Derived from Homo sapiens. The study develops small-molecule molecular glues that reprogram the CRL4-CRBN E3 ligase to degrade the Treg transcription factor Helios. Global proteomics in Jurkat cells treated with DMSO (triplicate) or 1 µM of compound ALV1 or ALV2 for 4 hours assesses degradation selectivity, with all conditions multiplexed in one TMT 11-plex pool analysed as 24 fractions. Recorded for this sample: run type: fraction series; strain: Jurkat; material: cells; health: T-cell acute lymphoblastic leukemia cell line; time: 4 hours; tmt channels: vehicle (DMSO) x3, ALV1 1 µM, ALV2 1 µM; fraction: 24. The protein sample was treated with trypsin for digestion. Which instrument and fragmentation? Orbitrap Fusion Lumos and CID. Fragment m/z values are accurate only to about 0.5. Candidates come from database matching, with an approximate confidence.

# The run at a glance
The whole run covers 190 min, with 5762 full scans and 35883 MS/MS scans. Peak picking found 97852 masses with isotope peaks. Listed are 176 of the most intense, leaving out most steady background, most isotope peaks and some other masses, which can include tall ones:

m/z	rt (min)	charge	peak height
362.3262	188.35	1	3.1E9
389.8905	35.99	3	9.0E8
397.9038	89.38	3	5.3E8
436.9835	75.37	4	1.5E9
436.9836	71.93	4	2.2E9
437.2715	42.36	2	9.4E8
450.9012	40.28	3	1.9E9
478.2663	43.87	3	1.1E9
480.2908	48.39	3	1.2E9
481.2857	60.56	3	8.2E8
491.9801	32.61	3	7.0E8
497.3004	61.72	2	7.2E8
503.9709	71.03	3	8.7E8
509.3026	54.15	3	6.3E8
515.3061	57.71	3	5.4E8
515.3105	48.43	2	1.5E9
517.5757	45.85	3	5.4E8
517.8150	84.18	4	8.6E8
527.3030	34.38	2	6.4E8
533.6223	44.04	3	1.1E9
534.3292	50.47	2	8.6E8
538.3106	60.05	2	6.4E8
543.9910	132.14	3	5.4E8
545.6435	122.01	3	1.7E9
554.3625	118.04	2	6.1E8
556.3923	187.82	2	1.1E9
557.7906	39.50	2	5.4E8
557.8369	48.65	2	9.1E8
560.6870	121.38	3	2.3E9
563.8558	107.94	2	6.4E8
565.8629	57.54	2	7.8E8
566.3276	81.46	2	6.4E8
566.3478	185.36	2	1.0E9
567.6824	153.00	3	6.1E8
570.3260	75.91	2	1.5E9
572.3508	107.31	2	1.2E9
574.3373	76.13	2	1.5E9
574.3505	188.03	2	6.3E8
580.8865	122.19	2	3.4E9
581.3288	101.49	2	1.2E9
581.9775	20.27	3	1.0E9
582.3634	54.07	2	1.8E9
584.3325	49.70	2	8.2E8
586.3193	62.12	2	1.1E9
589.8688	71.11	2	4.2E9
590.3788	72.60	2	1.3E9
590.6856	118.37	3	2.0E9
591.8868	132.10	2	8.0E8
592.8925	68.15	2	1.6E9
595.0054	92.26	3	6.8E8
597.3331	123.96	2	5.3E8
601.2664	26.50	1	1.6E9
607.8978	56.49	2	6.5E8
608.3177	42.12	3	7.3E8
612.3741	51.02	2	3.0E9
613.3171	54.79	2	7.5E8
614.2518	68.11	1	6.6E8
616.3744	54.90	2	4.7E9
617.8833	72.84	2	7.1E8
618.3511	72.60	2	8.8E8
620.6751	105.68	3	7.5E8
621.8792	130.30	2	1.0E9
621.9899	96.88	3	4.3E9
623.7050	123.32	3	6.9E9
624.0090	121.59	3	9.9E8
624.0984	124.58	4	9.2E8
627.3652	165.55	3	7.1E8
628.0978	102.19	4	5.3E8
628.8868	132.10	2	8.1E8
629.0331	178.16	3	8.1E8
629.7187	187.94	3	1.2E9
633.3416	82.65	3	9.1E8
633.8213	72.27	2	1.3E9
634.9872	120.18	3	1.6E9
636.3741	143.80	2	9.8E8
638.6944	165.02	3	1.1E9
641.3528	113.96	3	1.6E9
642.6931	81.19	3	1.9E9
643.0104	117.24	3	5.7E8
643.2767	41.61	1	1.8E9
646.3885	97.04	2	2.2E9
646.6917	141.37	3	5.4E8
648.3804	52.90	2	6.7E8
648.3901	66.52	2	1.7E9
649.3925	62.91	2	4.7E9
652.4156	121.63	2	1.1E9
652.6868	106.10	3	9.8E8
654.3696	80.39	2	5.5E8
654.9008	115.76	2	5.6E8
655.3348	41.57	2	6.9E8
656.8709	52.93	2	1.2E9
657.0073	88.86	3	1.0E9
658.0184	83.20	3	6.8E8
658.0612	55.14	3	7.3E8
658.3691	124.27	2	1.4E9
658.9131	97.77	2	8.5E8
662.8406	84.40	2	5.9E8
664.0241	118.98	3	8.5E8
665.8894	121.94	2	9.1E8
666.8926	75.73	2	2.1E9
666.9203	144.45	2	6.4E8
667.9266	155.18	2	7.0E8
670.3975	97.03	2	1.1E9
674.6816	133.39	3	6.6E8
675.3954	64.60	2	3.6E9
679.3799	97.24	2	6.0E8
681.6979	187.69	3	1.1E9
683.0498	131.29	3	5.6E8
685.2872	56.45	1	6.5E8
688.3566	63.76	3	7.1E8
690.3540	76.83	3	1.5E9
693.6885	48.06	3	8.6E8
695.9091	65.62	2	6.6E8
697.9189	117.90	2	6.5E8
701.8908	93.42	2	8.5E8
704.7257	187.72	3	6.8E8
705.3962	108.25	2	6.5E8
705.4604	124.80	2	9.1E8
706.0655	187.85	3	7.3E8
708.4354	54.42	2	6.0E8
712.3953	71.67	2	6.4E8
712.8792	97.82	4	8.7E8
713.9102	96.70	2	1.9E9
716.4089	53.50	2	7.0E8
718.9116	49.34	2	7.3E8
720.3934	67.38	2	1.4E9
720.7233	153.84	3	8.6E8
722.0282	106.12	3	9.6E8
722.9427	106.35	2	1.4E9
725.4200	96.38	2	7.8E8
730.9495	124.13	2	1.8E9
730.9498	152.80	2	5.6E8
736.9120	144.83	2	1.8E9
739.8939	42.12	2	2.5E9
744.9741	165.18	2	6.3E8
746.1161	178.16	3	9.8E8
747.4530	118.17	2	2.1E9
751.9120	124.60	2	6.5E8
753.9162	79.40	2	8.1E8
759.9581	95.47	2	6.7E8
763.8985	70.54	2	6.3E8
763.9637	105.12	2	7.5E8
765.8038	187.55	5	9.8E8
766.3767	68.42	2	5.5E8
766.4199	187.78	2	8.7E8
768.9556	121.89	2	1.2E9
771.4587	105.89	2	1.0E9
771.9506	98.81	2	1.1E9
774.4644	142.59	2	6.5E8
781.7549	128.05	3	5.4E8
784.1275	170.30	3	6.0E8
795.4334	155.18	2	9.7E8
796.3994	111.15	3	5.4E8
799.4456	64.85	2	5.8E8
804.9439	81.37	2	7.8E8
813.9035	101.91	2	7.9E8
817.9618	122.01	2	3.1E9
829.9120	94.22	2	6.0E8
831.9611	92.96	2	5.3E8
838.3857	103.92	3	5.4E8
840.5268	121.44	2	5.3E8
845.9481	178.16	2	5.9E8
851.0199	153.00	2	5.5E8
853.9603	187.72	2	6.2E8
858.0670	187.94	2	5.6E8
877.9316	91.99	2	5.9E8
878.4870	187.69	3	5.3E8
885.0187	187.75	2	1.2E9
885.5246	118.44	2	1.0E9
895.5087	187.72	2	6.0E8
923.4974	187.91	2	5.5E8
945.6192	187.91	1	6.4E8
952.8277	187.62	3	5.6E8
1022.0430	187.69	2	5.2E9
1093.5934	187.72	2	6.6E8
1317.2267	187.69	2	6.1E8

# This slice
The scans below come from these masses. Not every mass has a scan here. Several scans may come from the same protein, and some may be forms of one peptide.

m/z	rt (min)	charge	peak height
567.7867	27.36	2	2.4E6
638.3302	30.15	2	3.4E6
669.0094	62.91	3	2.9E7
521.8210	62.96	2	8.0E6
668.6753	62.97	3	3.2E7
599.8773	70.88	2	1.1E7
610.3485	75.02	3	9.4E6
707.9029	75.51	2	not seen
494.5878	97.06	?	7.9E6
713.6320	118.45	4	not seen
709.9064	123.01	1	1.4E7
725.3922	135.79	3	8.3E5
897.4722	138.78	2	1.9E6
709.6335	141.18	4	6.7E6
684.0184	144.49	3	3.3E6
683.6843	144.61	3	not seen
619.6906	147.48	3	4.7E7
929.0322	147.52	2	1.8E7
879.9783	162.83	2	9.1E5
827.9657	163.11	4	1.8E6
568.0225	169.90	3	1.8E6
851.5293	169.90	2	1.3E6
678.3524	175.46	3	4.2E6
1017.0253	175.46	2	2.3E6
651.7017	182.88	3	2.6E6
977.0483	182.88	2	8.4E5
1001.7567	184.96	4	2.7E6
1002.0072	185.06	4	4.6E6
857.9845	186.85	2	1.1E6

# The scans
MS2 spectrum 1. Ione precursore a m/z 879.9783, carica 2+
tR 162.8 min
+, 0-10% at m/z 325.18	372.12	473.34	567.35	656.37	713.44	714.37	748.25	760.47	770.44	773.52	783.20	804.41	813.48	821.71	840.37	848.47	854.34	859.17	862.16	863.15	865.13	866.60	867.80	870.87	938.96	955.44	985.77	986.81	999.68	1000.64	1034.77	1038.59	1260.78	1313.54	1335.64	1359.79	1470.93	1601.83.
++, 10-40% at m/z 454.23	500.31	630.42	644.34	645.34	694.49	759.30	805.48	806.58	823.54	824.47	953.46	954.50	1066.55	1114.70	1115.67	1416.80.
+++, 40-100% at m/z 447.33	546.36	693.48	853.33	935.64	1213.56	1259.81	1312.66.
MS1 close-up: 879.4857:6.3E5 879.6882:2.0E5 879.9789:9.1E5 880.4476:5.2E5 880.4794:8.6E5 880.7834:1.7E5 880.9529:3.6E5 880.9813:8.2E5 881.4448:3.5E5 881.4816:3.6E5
Identified fragments: no assignments
What it could be: unidentified

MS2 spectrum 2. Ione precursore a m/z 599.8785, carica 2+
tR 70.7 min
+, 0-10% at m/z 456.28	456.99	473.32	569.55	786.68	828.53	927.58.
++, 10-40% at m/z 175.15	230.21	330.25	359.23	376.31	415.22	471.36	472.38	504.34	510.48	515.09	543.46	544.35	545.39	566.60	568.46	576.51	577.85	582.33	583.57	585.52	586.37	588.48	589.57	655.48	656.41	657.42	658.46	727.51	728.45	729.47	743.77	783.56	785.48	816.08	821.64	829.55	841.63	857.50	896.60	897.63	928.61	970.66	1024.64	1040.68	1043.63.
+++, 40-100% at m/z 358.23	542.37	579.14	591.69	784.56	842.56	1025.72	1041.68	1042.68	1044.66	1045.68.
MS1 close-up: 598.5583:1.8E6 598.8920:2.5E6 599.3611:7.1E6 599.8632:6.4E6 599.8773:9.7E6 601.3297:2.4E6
Identified fragments: y1 +R 175.15, y4 +QLQ 544.35, y5 +L 657.42, y6 +A 728.45, y7 +L 841.63, b1 +[+229.1629]-Q 358.23, b2 +L 471.36, b3 +A 542.37, b4 +L 655.48, b5 +Q 783.56, b6 +L 896.60, b7 +Q 1024.64, a1 330.25, b1 isotope 359.23
What it could be:
- [+229.1629]-QLALQLQR	confident

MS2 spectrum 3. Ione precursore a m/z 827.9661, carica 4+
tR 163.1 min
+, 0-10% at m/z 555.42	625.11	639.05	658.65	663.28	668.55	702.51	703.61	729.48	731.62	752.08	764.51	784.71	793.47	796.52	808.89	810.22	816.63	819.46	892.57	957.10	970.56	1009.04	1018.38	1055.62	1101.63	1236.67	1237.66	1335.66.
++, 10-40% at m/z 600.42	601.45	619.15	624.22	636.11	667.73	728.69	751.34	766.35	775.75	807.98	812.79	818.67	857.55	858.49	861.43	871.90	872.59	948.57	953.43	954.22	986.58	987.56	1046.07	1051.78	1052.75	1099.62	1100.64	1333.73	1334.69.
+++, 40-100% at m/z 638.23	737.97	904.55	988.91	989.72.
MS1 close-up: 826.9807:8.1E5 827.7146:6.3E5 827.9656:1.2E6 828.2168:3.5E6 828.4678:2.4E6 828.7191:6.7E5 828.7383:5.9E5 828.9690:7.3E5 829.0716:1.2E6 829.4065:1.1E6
Identified fragments: y5 600.42, y7 +QE 857.55, y8 +E 986.58, y9 +L 1099.62, y10 +H 1236.67, y10++ 619.15, y11 +P 1333.73, y11++ 667.73, y13++ +YA 784.71, y17++ 1018.38, b3 +[+229.1629]-IVI 555.42, b4 +F 702.51, b7++ +QSK[+229.1629] 638.23, b9++ +PE 751.34, b11++ +IQ 871.90, b12++ +Y 953.43, b13++ +A 988.91, y17-H2O++ 1009.04, y7 isotope 858.49, y8 isotope 987.56, y10 isotope 1237.66
What it could be:
- [+229.1629]-IVIFQSK[+229.1629]PEIQYAPHLEQEPTNLR	confident

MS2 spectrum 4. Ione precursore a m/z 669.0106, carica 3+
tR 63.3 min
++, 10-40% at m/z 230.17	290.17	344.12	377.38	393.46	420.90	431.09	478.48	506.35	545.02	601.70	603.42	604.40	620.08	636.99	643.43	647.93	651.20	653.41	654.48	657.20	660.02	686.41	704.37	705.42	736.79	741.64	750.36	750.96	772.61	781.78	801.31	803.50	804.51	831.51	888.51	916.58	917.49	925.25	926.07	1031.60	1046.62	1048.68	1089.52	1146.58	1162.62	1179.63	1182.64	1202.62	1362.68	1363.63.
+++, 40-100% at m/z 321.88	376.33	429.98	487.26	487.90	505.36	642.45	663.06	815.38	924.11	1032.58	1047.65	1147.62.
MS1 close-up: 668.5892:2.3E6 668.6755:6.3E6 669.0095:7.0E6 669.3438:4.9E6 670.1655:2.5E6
Identified fragments: y1 +K[+229.1629] 376.33, y2 +E 505.36, y3 +H 642.45, y3++ 321.88, y5++ +SE 429.98, y6++ +D 487.26, y7++ +D 545.02, y8++ +L 601.70, y9++ +V 651.20, y11++ +C[+57.0215]T 781.78, b1 +[+229.1629]-N 344.12, b3 +VC[+57.0215] 603.42, b4 +T 704.37, b5 +V 803.50, b6 +L 916.58, b7 +D 1031.60, b8 +D 1146.58, b10 +SE 1362.68, b11++ +H 750.36, y6-H2O++ 478.48, y11-H2O++ 772.61, b4-H2O 686.41, b11-H2O++ 741.64, precursor-H2O+++ 663.06, y1 isotope 377.38, y2 isotope 506.35, y3 isotope 643.43, b4 isotope 705.42
What it could be:
- [+229.1629]-NVC[+57.0215]TVLDDSEHEK[+229.1629] as its M+1 isotope	confident

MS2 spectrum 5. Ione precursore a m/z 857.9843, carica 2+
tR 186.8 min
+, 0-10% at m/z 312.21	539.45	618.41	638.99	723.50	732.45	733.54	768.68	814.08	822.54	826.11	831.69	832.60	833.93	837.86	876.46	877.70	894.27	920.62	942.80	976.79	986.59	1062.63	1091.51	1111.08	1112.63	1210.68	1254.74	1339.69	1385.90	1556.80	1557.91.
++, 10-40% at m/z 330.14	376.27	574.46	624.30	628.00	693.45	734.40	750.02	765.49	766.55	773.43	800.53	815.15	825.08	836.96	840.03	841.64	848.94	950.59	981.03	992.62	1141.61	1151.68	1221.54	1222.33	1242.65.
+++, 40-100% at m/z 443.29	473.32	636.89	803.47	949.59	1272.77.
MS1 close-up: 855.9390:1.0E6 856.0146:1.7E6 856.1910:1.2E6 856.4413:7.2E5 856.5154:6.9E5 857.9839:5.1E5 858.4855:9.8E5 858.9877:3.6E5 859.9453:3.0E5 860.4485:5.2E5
Identified fragments: y1 +K[+229.1629] 376.27, y3 +LE 618.41, y4 +F 765.49, y6 +VQ 992.62, y7 +V 1091.51, b3 +[+229.1629]-AYC[+57.0215] 624.30, b4 +V 723.50, b5 +V 822.54, b8 +QFL 1210.68, b9 +E 1339.69, y5-NH3 876.46, precursor-H2O++ 848.94
What it could be:
- [+229.1629]-AYC[+57.0215]VVQFLEK[+229.1629]	fairly confident

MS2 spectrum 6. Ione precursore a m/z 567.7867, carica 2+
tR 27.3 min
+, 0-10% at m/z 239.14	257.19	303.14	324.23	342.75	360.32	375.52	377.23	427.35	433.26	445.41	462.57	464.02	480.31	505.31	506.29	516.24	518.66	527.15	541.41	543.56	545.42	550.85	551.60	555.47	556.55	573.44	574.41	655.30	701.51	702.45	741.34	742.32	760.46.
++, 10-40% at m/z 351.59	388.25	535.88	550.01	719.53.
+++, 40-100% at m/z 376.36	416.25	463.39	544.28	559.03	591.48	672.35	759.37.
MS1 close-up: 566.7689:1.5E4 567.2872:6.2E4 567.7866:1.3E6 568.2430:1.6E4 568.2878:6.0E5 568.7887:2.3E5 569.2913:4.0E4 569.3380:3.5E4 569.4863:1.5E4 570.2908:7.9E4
Identified fragments: no assignments
What it could be: none found

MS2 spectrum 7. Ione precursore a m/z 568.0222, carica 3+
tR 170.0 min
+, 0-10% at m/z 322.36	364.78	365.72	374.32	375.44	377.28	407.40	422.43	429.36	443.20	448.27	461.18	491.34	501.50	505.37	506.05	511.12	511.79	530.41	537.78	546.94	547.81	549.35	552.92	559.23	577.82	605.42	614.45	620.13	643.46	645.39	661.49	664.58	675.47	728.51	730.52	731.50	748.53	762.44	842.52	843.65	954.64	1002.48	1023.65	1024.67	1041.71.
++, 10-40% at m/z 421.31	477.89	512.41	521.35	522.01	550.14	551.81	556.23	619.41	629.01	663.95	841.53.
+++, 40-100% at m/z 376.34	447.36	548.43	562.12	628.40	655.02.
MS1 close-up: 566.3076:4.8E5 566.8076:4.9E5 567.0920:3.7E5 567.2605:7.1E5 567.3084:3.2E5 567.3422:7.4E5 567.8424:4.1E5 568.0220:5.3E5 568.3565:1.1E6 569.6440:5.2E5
Identified fragments: y1 +K[+229.1629] 376.34, y2 +A 447.36, y3 +T 548.43, y4 +L 661.49, y5 +S 748.53, y8++ +QIL 551.81, b4 728.51, b5 +I 841.53, b5++ 421.31, b6 +L 954.64, b6++ 477.89, b7 +S 1041.71, b7++ 521.35, b9++ +LT 628.40, b10++ +A 663.95, y2-H2O 429.36, y3-H2O 530.41, y4-H2O 643.46, y5-H2O 730.52, y6-H2O 843.65, b7-H2O 1023.65, b7-H2O++ 512.41, b9-H2O++ 619.41, b10-H2O++ 655.02, precursor-H2O+++ 562.12, y1 isotope 377.28, y2 isotope 448.27, y3 isotope 549.35, b5 isotope 842.52
What it could be:
- [+229.1629]-LQEQILSLTAK[+229.1629]	confident

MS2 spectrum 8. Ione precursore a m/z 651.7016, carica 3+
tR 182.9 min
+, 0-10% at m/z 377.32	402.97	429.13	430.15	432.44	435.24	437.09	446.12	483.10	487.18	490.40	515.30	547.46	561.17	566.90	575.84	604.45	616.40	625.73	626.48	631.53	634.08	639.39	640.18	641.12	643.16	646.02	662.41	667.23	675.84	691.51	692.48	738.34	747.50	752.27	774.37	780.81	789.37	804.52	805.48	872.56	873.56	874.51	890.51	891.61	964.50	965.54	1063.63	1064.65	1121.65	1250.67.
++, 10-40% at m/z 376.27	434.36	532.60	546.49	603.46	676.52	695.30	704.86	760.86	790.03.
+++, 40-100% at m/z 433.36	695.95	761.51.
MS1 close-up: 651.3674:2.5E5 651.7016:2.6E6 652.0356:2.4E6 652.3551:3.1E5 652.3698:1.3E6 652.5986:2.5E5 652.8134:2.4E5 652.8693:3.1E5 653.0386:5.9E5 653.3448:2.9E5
Identified fragments: y1 +K[+229.1629] 376.27, y2 +G 433.36, y3 +I 546.49, y4 +G 603.46, b4 691.51, b5 +L 804.52, b6 +C[+57.0215] 964.50, b7 +V 1063.63, b7++ 532.60, b9++ +GE 625.73, b10++ +T 675.84, b12++ +GI 760.86, b13++ +G 789.37, y7-NH3 873.56, y8-NH3++ 487.18, b11-H2O++ 695.30, y1 isotope 377.32, y2 isotope 434.36, y3 isotope 547.46, y4 isotope 604.45, y7-NH3 isotope 874.51
What it could be:
- [+229.1629]-SFNILC[+57.0215]VGETGIGK[+229.1629]	confident

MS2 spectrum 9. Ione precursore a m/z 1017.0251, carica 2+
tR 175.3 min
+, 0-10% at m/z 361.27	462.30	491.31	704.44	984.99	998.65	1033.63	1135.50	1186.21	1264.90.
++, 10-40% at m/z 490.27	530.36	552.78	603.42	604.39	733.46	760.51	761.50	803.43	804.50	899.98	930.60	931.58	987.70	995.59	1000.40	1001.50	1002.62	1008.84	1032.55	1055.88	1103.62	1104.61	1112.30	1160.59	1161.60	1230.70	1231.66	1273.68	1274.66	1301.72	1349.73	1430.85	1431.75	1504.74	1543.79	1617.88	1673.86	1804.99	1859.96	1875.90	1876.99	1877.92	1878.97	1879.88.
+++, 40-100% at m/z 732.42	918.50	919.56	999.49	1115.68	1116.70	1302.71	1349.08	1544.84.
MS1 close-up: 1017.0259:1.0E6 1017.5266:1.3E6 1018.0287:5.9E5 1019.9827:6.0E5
Identified fragments: y4 530.36, y6 +TE 760.51, y8 +GI 930.60, y10 +NA 1115.68, y11 +D 1230.70, y12 +A 1301.72, y13 +E 1430.85, y14 +L 1543.79, b1 +[+229.1629]-M 361.27, b2 +E 490.27, b3 +L 603.42, b4 +E 732.42, b5 +A 803.43, b6 +D 918.50, b7 +N 1032.55, b8 +A 1103.62, b9 +G 1160.59, b10 +I 1273.68, a2 462.30, a4 704.44, b2 isotope 491.31, y6 isotope 761.50, b5 isotope 804.50, b6 isotope 919.56, b8 isotope 1104.61
What it could be:
- [+229.1629]-MELEADNAGITEILER	confident

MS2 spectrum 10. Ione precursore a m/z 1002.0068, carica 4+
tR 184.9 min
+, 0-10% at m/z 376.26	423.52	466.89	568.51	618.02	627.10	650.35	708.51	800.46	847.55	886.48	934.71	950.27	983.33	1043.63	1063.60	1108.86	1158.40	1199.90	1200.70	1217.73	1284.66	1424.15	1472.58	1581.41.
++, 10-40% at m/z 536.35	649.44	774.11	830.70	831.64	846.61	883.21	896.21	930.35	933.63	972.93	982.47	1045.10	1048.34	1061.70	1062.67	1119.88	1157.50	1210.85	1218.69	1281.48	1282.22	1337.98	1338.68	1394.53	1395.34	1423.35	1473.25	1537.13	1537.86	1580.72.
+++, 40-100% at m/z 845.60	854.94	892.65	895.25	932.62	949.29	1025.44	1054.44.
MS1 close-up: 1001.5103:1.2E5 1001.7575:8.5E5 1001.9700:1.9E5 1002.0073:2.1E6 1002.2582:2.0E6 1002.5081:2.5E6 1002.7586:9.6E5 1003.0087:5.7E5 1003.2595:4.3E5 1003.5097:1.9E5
Identified fragments: y1 +K[+229.1629] 376.26, y2 +C[+57.0215] 536.35, y3 +I 649.44, y5 +PV 845.60, y5++ 423.52, y6 +S 932.62, y6++ 466.89, y7 +E 1061.70, y9 +GV 1217.73, y17++ 1108.86, y27+++ 1119.88, b10++ 627.10, b11++ +Y 708.51, b12++ +M 774.11, b13++ +L 830.70, b14++ +E 895.25, b20++ 1281.48, b21++ +I 1337.98, b22++ +L 1394.53, b24++ +GV 1472.58, b25++ +E 1537.13, b26++ +S 1580.72, y7-H2O 1043.63, y9-NH3 1200.70, y3 isotope 650.35, y5 isotope 846.61, y6 isotope 933.63, y7 isotope 1062.67
What it could be:
- [+229.1629]-ESDSPHAVTVYMLEPHSC[+57.0215]QYILGVESPVIC[+57.0215]K[+229.1629] as its M+1 isotope	leaning
- [+229.1629]-ESDSPHAVTVYMLEPHSC[+57.0215]Q[+0.9840]YILGVESPVIC[+57.0215]K[+229.1629]	doubtful

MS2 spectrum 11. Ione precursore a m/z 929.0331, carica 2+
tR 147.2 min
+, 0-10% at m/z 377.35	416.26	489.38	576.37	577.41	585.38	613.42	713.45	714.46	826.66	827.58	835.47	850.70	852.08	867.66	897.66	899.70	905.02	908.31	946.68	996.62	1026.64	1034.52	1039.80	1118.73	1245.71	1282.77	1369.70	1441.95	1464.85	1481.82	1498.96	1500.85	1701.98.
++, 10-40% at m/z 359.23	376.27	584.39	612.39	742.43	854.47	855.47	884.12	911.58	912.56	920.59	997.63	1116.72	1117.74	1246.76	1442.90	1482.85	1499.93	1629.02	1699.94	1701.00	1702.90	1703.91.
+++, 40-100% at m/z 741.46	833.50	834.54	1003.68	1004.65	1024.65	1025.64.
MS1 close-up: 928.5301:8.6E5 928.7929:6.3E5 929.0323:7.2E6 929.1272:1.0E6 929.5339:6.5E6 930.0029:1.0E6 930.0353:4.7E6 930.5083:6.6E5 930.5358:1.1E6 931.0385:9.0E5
Identified fragments: y1 +K[+229.1629] 376.27, y2 +I 489.38, y3 +S 576.37, y5 +PC[+57.0215] 833.50, y6 +L 946.68, y7 +G 1003.68, y8 +I 1116.72, y9 +E 1245.71, y11 +PV 1441.95, y12 +G 1498.96, b1 +[+229.1629]-E 359.23, b2 +G 416.26, b4 +PV 612.39, b5 +E 741.46, b6 +I 854.47, b7 +G 911.58, b8 +L 1024.65, b12 1481.82, b12-NH3 1464.85, a4 584.39, a5 713.45, a8 996.62, y1 isotope 377.35, b4 isotope 613.42
What it could be:
- [+229.1629]-EGPVEIGLPC[+57.0215]SIK[+229.1629]	confident

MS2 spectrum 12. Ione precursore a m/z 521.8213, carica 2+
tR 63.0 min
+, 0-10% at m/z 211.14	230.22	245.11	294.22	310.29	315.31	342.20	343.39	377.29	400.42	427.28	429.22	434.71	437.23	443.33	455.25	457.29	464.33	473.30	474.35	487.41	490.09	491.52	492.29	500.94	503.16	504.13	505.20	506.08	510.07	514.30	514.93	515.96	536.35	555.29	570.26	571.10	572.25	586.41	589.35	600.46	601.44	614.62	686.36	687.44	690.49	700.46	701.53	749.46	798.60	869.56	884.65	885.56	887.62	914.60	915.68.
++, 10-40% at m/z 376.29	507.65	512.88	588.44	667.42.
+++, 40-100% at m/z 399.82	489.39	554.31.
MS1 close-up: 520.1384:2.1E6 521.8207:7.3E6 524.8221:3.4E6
Identified fragments: y1 +K[+229.1629] 376.29, y2 +L 489.39, y3 +V 588.44, y5 +PL 798.60, y5++ 399.82, b4 455.25, b5 +V 554.31, b6 +L 667.42, b4-H2O 437.23, b5-H2O 536.35, precursor-H2O++ 512.88, y1 isotope 377.29, b5 isotope 555.29, y3 isotope 589.35
What it could be:
- DEPLVLK[+229.1629]	confident

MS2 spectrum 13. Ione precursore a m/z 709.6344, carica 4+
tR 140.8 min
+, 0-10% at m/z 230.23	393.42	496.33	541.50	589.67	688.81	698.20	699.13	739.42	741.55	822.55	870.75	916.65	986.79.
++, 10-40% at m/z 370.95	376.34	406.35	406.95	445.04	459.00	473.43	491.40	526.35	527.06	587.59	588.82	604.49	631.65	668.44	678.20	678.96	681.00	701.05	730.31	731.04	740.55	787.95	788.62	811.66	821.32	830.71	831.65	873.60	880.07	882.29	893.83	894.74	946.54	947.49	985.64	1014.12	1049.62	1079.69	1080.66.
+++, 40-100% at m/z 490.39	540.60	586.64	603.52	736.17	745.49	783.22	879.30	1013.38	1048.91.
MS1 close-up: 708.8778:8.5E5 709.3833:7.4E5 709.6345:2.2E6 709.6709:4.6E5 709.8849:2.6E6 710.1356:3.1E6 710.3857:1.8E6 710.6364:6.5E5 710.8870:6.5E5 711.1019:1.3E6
Identified fragments: y1 +K[+229.1629] 376.34, y2 +N 490.39, y3 +I 603.52, y4 +H 740.55, y4++ 370.95, y5 +A 811.66, y5++ 406.35, y9++ 631.65, y10++ +D 688.81, y12++ +PW 830.71, y13++ +P 879.30, y13+++ 586.64, b3++ +[+229.1629]-K[+229.1629]PT 393.42, b4 +M 916.65, b4++ 459.00, b5 +Y 1079.69, b5++ 540.60, b9++ 787.95, b11++ +ST 882.29, b13++ +FD 1013.38, b14++ +A 1048.91, b15+++ +H 745.49, b16+++ +I 783.22, y2-NH3 473.43, y2 isotope 491.40, y3 isotope 604.49, y4 isotope 741.55, b5 isotope 1080.66
What it could be:
- [+229.1629]-K[+229.1629]PTMYPPWDSTFDAHINK[+229.1629]	confident

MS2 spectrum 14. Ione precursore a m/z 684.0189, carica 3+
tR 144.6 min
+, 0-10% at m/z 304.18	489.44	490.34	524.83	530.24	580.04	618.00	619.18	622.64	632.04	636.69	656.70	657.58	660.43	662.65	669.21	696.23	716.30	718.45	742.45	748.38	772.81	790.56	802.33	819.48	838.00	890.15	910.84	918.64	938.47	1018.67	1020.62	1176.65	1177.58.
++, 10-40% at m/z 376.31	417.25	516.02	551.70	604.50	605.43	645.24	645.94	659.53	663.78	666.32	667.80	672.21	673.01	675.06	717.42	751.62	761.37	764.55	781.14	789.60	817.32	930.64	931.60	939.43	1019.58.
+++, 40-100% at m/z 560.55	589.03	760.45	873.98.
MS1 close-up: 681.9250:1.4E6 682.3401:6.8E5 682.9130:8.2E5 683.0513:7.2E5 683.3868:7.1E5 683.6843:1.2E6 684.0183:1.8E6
Identified fragments: y2 +ER 304.18, y3 +L 417.25, y4 +I 530.24, y5 +E 659.53, y6 +T 760.45, y8 +GI 930.64, y13++ 716.30, y14++ +L 772.81, b4 748.38, b5 +A 819.48, b8++ +DNA 560.55, b9 +G 1176.65, b9++ 589.03, b11++ +IT 696.23, b13++ +EI 817.32, y6-H2O 742.45, b9-H2O++ 580.04, b10-H2O++ 636.69, b12-H2O++ 751.62, y5 isotope 660.43, y6 isotope 761.37
What it could be:
- [+229.1629]-M[+15.9949]ELEADNAGITEILER as its M+1 isotope	confident

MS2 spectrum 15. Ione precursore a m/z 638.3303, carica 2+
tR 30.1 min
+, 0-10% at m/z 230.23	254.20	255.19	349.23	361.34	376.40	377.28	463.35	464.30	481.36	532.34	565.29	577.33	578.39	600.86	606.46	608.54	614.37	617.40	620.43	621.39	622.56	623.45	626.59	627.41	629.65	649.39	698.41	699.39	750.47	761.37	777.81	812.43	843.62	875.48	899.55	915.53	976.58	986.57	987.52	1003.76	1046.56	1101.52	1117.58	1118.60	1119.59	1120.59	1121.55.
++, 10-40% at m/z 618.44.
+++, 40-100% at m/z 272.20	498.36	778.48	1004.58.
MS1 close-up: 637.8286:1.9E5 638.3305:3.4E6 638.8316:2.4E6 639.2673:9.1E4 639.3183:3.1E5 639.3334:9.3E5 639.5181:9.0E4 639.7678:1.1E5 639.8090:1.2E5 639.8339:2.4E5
Identified fragments: y2 +PR 272.20, y4 +PE 498.36, y6 +AE 698.41, y7 +N 812.43, y8 +S 899.55, b1 +[+229.1629]-F 377.28, b2 +S 464.30, b3 +N 578.39, b4 +A 649.39, b5 +E 778.48, b6 +P 875.48, b7 +E 1004.58, y2-H2O 254.20, y2-NH3 255.19, y4-NH3 481.36, b7-H2O 986.57, a4 621.39, a5 750.47, a7 976.58, precursor-H2O++ 629.65
What it could be:
- [+229.1629]-FSNAEPEPR	confident

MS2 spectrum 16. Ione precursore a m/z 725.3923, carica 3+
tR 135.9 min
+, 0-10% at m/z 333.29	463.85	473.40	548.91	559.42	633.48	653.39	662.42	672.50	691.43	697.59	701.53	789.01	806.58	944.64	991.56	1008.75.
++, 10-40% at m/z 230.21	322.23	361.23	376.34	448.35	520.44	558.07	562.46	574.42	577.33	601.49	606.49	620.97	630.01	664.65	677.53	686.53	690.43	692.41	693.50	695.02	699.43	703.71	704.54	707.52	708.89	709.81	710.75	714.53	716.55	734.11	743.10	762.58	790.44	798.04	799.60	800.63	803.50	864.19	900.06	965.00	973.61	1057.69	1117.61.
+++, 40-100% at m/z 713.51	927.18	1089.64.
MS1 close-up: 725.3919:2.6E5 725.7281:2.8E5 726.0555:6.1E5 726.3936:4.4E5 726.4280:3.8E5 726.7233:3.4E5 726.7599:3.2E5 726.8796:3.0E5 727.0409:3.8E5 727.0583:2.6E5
Identified fragments: y3 +SAR 333.29, y4 +D 448.35, y5 +E 577.33, y6 +L 690.43, y7 +L 803.50, y9 +GL 973.61, y11 +GS 1117.61, y14++ +GTL 695.02, b7 699.43, b10 +SGT 944.64, b11 +L 1057.69, b12++ +G 558.07, b13++ +S 601.49, b14++ +G 630.01, b15++ +L 686.53, b16++ +L 743.10, b17++ +L 799.60, b18++ +E 864.19, b20++ +DS 965.00, y6-H2O 672.50, b12-H2O++ 548.91, b14-H2O++ 620.97, b16-H2O++ 734.11, y6 isotope 691.43
What it could be:
- [+229.1629]-AIGGGGGSGTLGSGLLLEDSAR	fairly confident

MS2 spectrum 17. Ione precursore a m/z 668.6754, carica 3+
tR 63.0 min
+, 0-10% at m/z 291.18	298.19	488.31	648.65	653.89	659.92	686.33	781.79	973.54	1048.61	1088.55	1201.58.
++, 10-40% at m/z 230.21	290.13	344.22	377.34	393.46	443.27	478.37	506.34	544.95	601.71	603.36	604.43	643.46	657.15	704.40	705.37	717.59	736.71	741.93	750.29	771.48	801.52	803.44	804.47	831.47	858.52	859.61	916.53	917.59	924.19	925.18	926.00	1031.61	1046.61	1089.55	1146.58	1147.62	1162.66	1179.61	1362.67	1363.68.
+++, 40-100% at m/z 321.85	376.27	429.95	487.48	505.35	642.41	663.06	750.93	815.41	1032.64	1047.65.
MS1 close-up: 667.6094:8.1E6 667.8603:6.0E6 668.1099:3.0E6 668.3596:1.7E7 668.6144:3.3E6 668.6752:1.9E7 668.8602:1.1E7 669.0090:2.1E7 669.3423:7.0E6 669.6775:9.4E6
Identified fragments: y1 +K[+229.1629] 376.27, y2 +E 505.35, y3 +H 642.41, y3++ 321.85, y4 +E 771.48, y5 +S 858.52, y5++ 429.95, y6 +D 973.54, y6++ 487.48, y7 +D 1088.55, y7++ 544.95, y8 +L 1201.58, y8++ 601.71, y11++ +C[+57.0215]TV 781.79, b1 +[+229.1629]-N 344.22, b2 +V 443.27, b3 +C[+57.0215] 603.36, b4 +T 704.40, b5 +V 803.44, b6 +L 916.53, b7 +D 1031.61, b8 +D 1146.58, b10 +SE 1362.67, b11++ +H 750.29, y6-H2O++ 478.37, b4-H2O 686.33, precursor-H2O+++ 663.06, y2 isotope 506.34, b4 isotope 705.37, b6 isotope 917.59
What it could be:
- [+229.1629]-NVC[+57.0215]TVLDDSEHEK[+229.1629]	confident

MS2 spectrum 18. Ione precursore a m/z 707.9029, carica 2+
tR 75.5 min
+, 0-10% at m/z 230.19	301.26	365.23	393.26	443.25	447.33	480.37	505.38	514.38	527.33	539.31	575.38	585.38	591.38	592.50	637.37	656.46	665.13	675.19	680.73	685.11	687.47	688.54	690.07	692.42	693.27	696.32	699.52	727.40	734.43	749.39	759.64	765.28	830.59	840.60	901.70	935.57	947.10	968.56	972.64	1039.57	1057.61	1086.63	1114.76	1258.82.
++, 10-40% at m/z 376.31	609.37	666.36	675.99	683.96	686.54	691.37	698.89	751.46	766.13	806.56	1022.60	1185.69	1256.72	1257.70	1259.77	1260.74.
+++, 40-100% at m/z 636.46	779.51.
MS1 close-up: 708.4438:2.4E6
Identified fragments: y1 +K[+229.1629] 376.31, y2 +Y 539.31, y3 +P 636.46, y5 +GI 806.56, y6 +E 935.57, y7 +S 1022.60, b1 +[+229.1629]-Y 393.26, b2 +S 480.37, b3 +E 609.37, b4 +G 666.36, b5 +I 779.51, b7 +PY 1039.57, b3-H2O 591.38, a1 365.23, a5 751.46, precursor-H2O++ 698.89, y3 isotope 637.37
What it could be:
- [+229.1629]-YSEGIPYK[+229.1629]	confident

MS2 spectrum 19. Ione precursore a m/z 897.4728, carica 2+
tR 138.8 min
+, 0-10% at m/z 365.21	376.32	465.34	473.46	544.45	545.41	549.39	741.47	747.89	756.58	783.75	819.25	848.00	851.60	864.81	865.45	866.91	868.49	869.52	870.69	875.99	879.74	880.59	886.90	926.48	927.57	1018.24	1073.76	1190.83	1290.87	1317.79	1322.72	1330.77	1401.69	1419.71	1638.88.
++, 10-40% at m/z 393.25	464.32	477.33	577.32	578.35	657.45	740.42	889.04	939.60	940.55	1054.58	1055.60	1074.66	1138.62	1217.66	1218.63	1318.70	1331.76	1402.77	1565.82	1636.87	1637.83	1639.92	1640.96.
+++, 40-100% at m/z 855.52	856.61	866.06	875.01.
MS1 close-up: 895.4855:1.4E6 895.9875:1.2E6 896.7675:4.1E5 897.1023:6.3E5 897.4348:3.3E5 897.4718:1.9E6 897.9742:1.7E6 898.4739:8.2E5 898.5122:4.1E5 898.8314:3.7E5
Identified fragments: no assignments
What it could be: no peptide assigned

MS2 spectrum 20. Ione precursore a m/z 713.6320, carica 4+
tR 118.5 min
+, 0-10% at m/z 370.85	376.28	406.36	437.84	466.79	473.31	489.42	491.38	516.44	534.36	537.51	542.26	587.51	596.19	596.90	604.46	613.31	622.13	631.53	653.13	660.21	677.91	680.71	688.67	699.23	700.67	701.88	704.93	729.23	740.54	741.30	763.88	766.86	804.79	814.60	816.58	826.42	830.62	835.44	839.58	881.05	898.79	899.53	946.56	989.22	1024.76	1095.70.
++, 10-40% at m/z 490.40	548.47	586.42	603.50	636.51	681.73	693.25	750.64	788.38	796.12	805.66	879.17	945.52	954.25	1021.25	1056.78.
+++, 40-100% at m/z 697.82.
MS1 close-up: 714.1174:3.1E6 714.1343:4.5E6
Relative to scan 13, the neutral mass is about 15.99 Da heavier. The peaks in common include that scan's y1, y2, y3, y4, y5++, y9++ and y13++. Moved by the same mass, divided by the ion's charge: scan 13's b5 to 1095.70, b5++ to 548.47, b9++ to 796.12, b13++ to 1021.25, b14++ to 1056.78.
Identified fragments: y1 +K[+229.1629] 376.28, y2 +N 490.40, y3 +I 603.50, y4 +H 740.54, y5++ +A 406.36, y9++ 631.53, y13++ 879.17, b5 1095.70, b5++ 548.47, b9++ 796.12, b10++ +S 839.58, b13++ +TFD 1021.25, b14++ +A 1056.78, b15+++ +H 750.64, b16+++ +I 788.38, y3-NH3 or y13+++ 586.42, y2 isotope 491.38, y3 isotope 604.46
What it could be:
- [+229.1629]-K[+229.1629]PTM[+15.9949]YPPWDSTFDAHINK[+229.1629]	confident

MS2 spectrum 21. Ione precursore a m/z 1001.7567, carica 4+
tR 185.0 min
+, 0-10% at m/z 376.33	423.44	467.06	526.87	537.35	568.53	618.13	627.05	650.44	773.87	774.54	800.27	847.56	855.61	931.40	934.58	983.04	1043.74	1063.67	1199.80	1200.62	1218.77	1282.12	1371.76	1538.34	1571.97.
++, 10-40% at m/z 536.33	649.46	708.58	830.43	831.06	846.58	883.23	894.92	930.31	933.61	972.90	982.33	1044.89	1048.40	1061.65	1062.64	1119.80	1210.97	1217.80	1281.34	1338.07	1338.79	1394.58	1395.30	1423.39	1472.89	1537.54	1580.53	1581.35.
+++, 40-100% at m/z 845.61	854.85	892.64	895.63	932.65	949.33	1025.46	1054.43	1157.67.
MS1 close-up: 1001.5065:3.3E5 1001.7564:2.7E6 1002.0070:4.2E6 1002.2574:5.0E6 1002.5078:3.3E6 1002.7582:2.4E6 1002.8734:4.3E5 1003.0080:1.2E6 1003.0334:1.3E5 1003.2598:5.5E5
Identified fragments: y1 +K[+229.1629] 376.33, y2 +C[+57.0215] 536.33, y3 +I 649.46, y5 +PV 845.61, y5++ 423.44, y6 +S 932.65, y6++ 467.06, y7 +E 1061.65, y9 +GV 1217.80, y27+++ 1119.80, b8++ 526.87, b10++ +TV 627.05, b11++ +Y 708.58, b12++ +M 773.87, b13++ +L 830.43, b14++ +E 894.92, b19+++ 800.27, b20++ +Y 1281.34, b20+++ 854.85, b21++ +I 1338.07, b22++ +L 1394.58, b26++ 1580.53, y7-H2O 1043.74, y2 isotope 537.35, y3 isotope 650.44, y5 isotope 846.58, y6 isotope 933.61, y7 isotope 1062.64, y9 isotope 1218.77
What it could be:
- [+229.1629]-ESDSPHAVTVYMLEPHSC[+57.0215]QYILGVESPVIC[+57.0215]K[+229.1629]	confident

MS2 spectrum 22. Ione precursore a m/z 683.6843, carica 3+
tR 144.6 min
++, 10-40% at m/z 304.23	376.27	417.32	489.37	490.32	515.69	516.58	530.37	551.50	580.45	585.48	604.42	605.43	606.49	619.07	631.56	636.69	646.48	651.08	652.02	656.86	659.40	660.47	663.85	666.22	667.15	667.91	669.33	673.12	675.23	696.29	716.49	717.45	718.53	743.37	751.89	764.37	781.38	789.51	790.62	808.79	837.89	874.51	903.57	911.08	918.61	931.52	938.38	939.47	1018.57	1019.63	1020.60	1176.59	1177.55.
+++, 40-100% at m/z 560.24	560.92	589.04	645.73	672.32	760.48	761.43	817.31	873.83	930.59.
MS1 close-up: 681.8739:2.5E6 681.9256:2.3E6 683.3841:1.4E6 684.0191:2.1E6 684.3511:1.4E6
Against scan 9, this peptide measures about 16.00 Da heavier. Shared peaks include scan 9's y4, y6 and y8. Shifted by that mass: that scan's b9 to 1176.59.
Identified fragments: y2 +ER 304.23, y3 +L 417.32, y4 +I 530.37, y5 +E 659.40, y6 +T 760.48, y8 +GI 930.59, b8++ 560.24, b9 +G 1176.59, b9++ 589.04, b10++ +I 645.73, b11++ +T 696.29, b13++ +EI 817.31, b15++ +LE 938.38, y6-NH3 743.37, b8-H2O++ 551.50, b14++ or y7 873.83, y5 isotope 660.47
What it could be:
- [+229.1629]-M[+15.9949]ELEADNAGITEILER	confident

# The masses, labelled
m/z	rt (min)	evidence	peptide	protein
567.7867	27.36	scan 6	unlabelled	-
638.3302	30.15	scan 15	[+229.1629]-FSNAEPEPR	SEPTIN8
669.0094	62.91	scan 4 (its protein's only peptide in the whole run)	[+229.1629]-NVC[+57.0215]TVLDDSEHEK[+229.1629] as its M+1 isotope	PAAT (rests on one peptide)
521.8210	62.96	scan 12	DEPLVLK[+229.1629]	RNF169
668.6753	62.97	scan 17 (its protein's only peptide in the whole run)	[+229.1629]-NVC[+57.0215]TVLDDSEHEK[+229.1629]	PAAT (rests on one peptide)
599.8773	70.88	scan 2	[+229.1629]-QLALQLQR	RNF169
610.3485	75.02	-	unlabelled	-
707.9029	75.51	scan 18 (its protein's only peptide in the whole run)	[+229.1629]-YSEGIPYK[+229.1629]	BCLAF3 (rests on one peptide)
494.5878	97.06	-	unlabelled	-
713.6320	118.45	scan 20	[+229.1629]-K[+229.1629]PTM[+15.9949]YPPWDSTFDAHINK[+229.1629]	PRKCQ
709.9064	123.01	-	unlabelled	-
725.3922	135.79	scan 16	[+229.1629]-AIGGGGGSGTLGSGLLLEDSAR	FOXO3
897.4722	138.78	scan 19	unlabelled	-
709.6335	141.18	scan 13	[+229.1629]-K[+229.1629]PTMYPPWDSTFDAHINK[+229.1629]	PRKCQ
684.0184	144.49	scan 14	[+229.1629]-M[+15.9949]ELEADNAGITEILER as its M+1 isotope	ING3
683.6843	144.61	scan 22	[+229.1629]-M[+15.9949]ELEADNAGITEILER	ING3
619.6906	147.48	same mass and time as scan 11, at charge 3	[+229.1629]-EGPVEIGLPC[+57.0215]SIK[+229.1629]	PRKCQ
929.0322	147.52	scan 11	[+229.1629]-EGPVEIGLPC[+57.0215]SIK[+229.1629]	PRKCQ
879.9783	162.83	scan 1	unlabelled	-
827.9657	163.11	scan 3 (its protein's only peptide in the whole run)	[+229.1629]-IVIFQSK[+229.1629]PEIQYAPHLEQEPTNLR	TMEM59 (rests on one peptide)
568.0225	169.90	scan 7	[+229.1629]-LQEQILSLTAK[+229.1629]	MLLT6
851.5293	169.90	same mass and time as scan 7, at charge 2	[+229.1629]-LQEQILSLTAK[+229.1629]	MLLT6
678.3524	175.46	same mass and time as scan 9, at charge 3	[+229.1629]-MELEADNAGITEILER	ING3
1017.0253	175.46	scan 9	[+229.1629]-MELEADNAGITEILER	ING3
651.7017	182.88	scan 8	[+229.1629]-SFNILC[+57.0215]VGETGIGK[+229.1629]	SEPTIN8
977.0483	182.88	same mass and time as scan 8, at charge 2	[+229.1629]-SFNILC[+57.0215]VGETGIGK[+229.1629]	SEPTIN8
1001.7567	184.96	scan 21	[+229.1629]-ESDSPHAVTVYMLEPHSC[+57.0215]QYILGVESPVIC[+57.0215]K[+229.1629]	ERLEC1
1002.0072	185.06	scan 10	[+229.1629]-ESDSPHAVTVYMLEPHSC[+57.0215]QYILGVESPVIC[+57.0215]K[+229.1629] as its M+1 isotope (uncertain)	ERLEC1
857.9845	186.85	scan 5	[+229.1629]-AYC[+57.0215]VVQFLEK[+229.1629]	PPP2R5A (or a close relative)

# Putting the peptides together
- Scans 2 and 12: 2 peptides of E3 ubiquitin-protein ligase RNF169 (RNF169, Q8NCN4). These scans cover residues 230-236 and 671-678 of its 708 residues.
- Scans 8 and 15: 2 peptides of Septin-8 (SEPTIN8, Q92599). These scans cover residues 9-17 and 44-57 of its 483 residues.
- Scans 11, 13 and 20: 2 peptides of Protein kinase C theta type (PRKCQ, Q04759). These scans cover residues 49-66 and 313-325 of its 706 residues.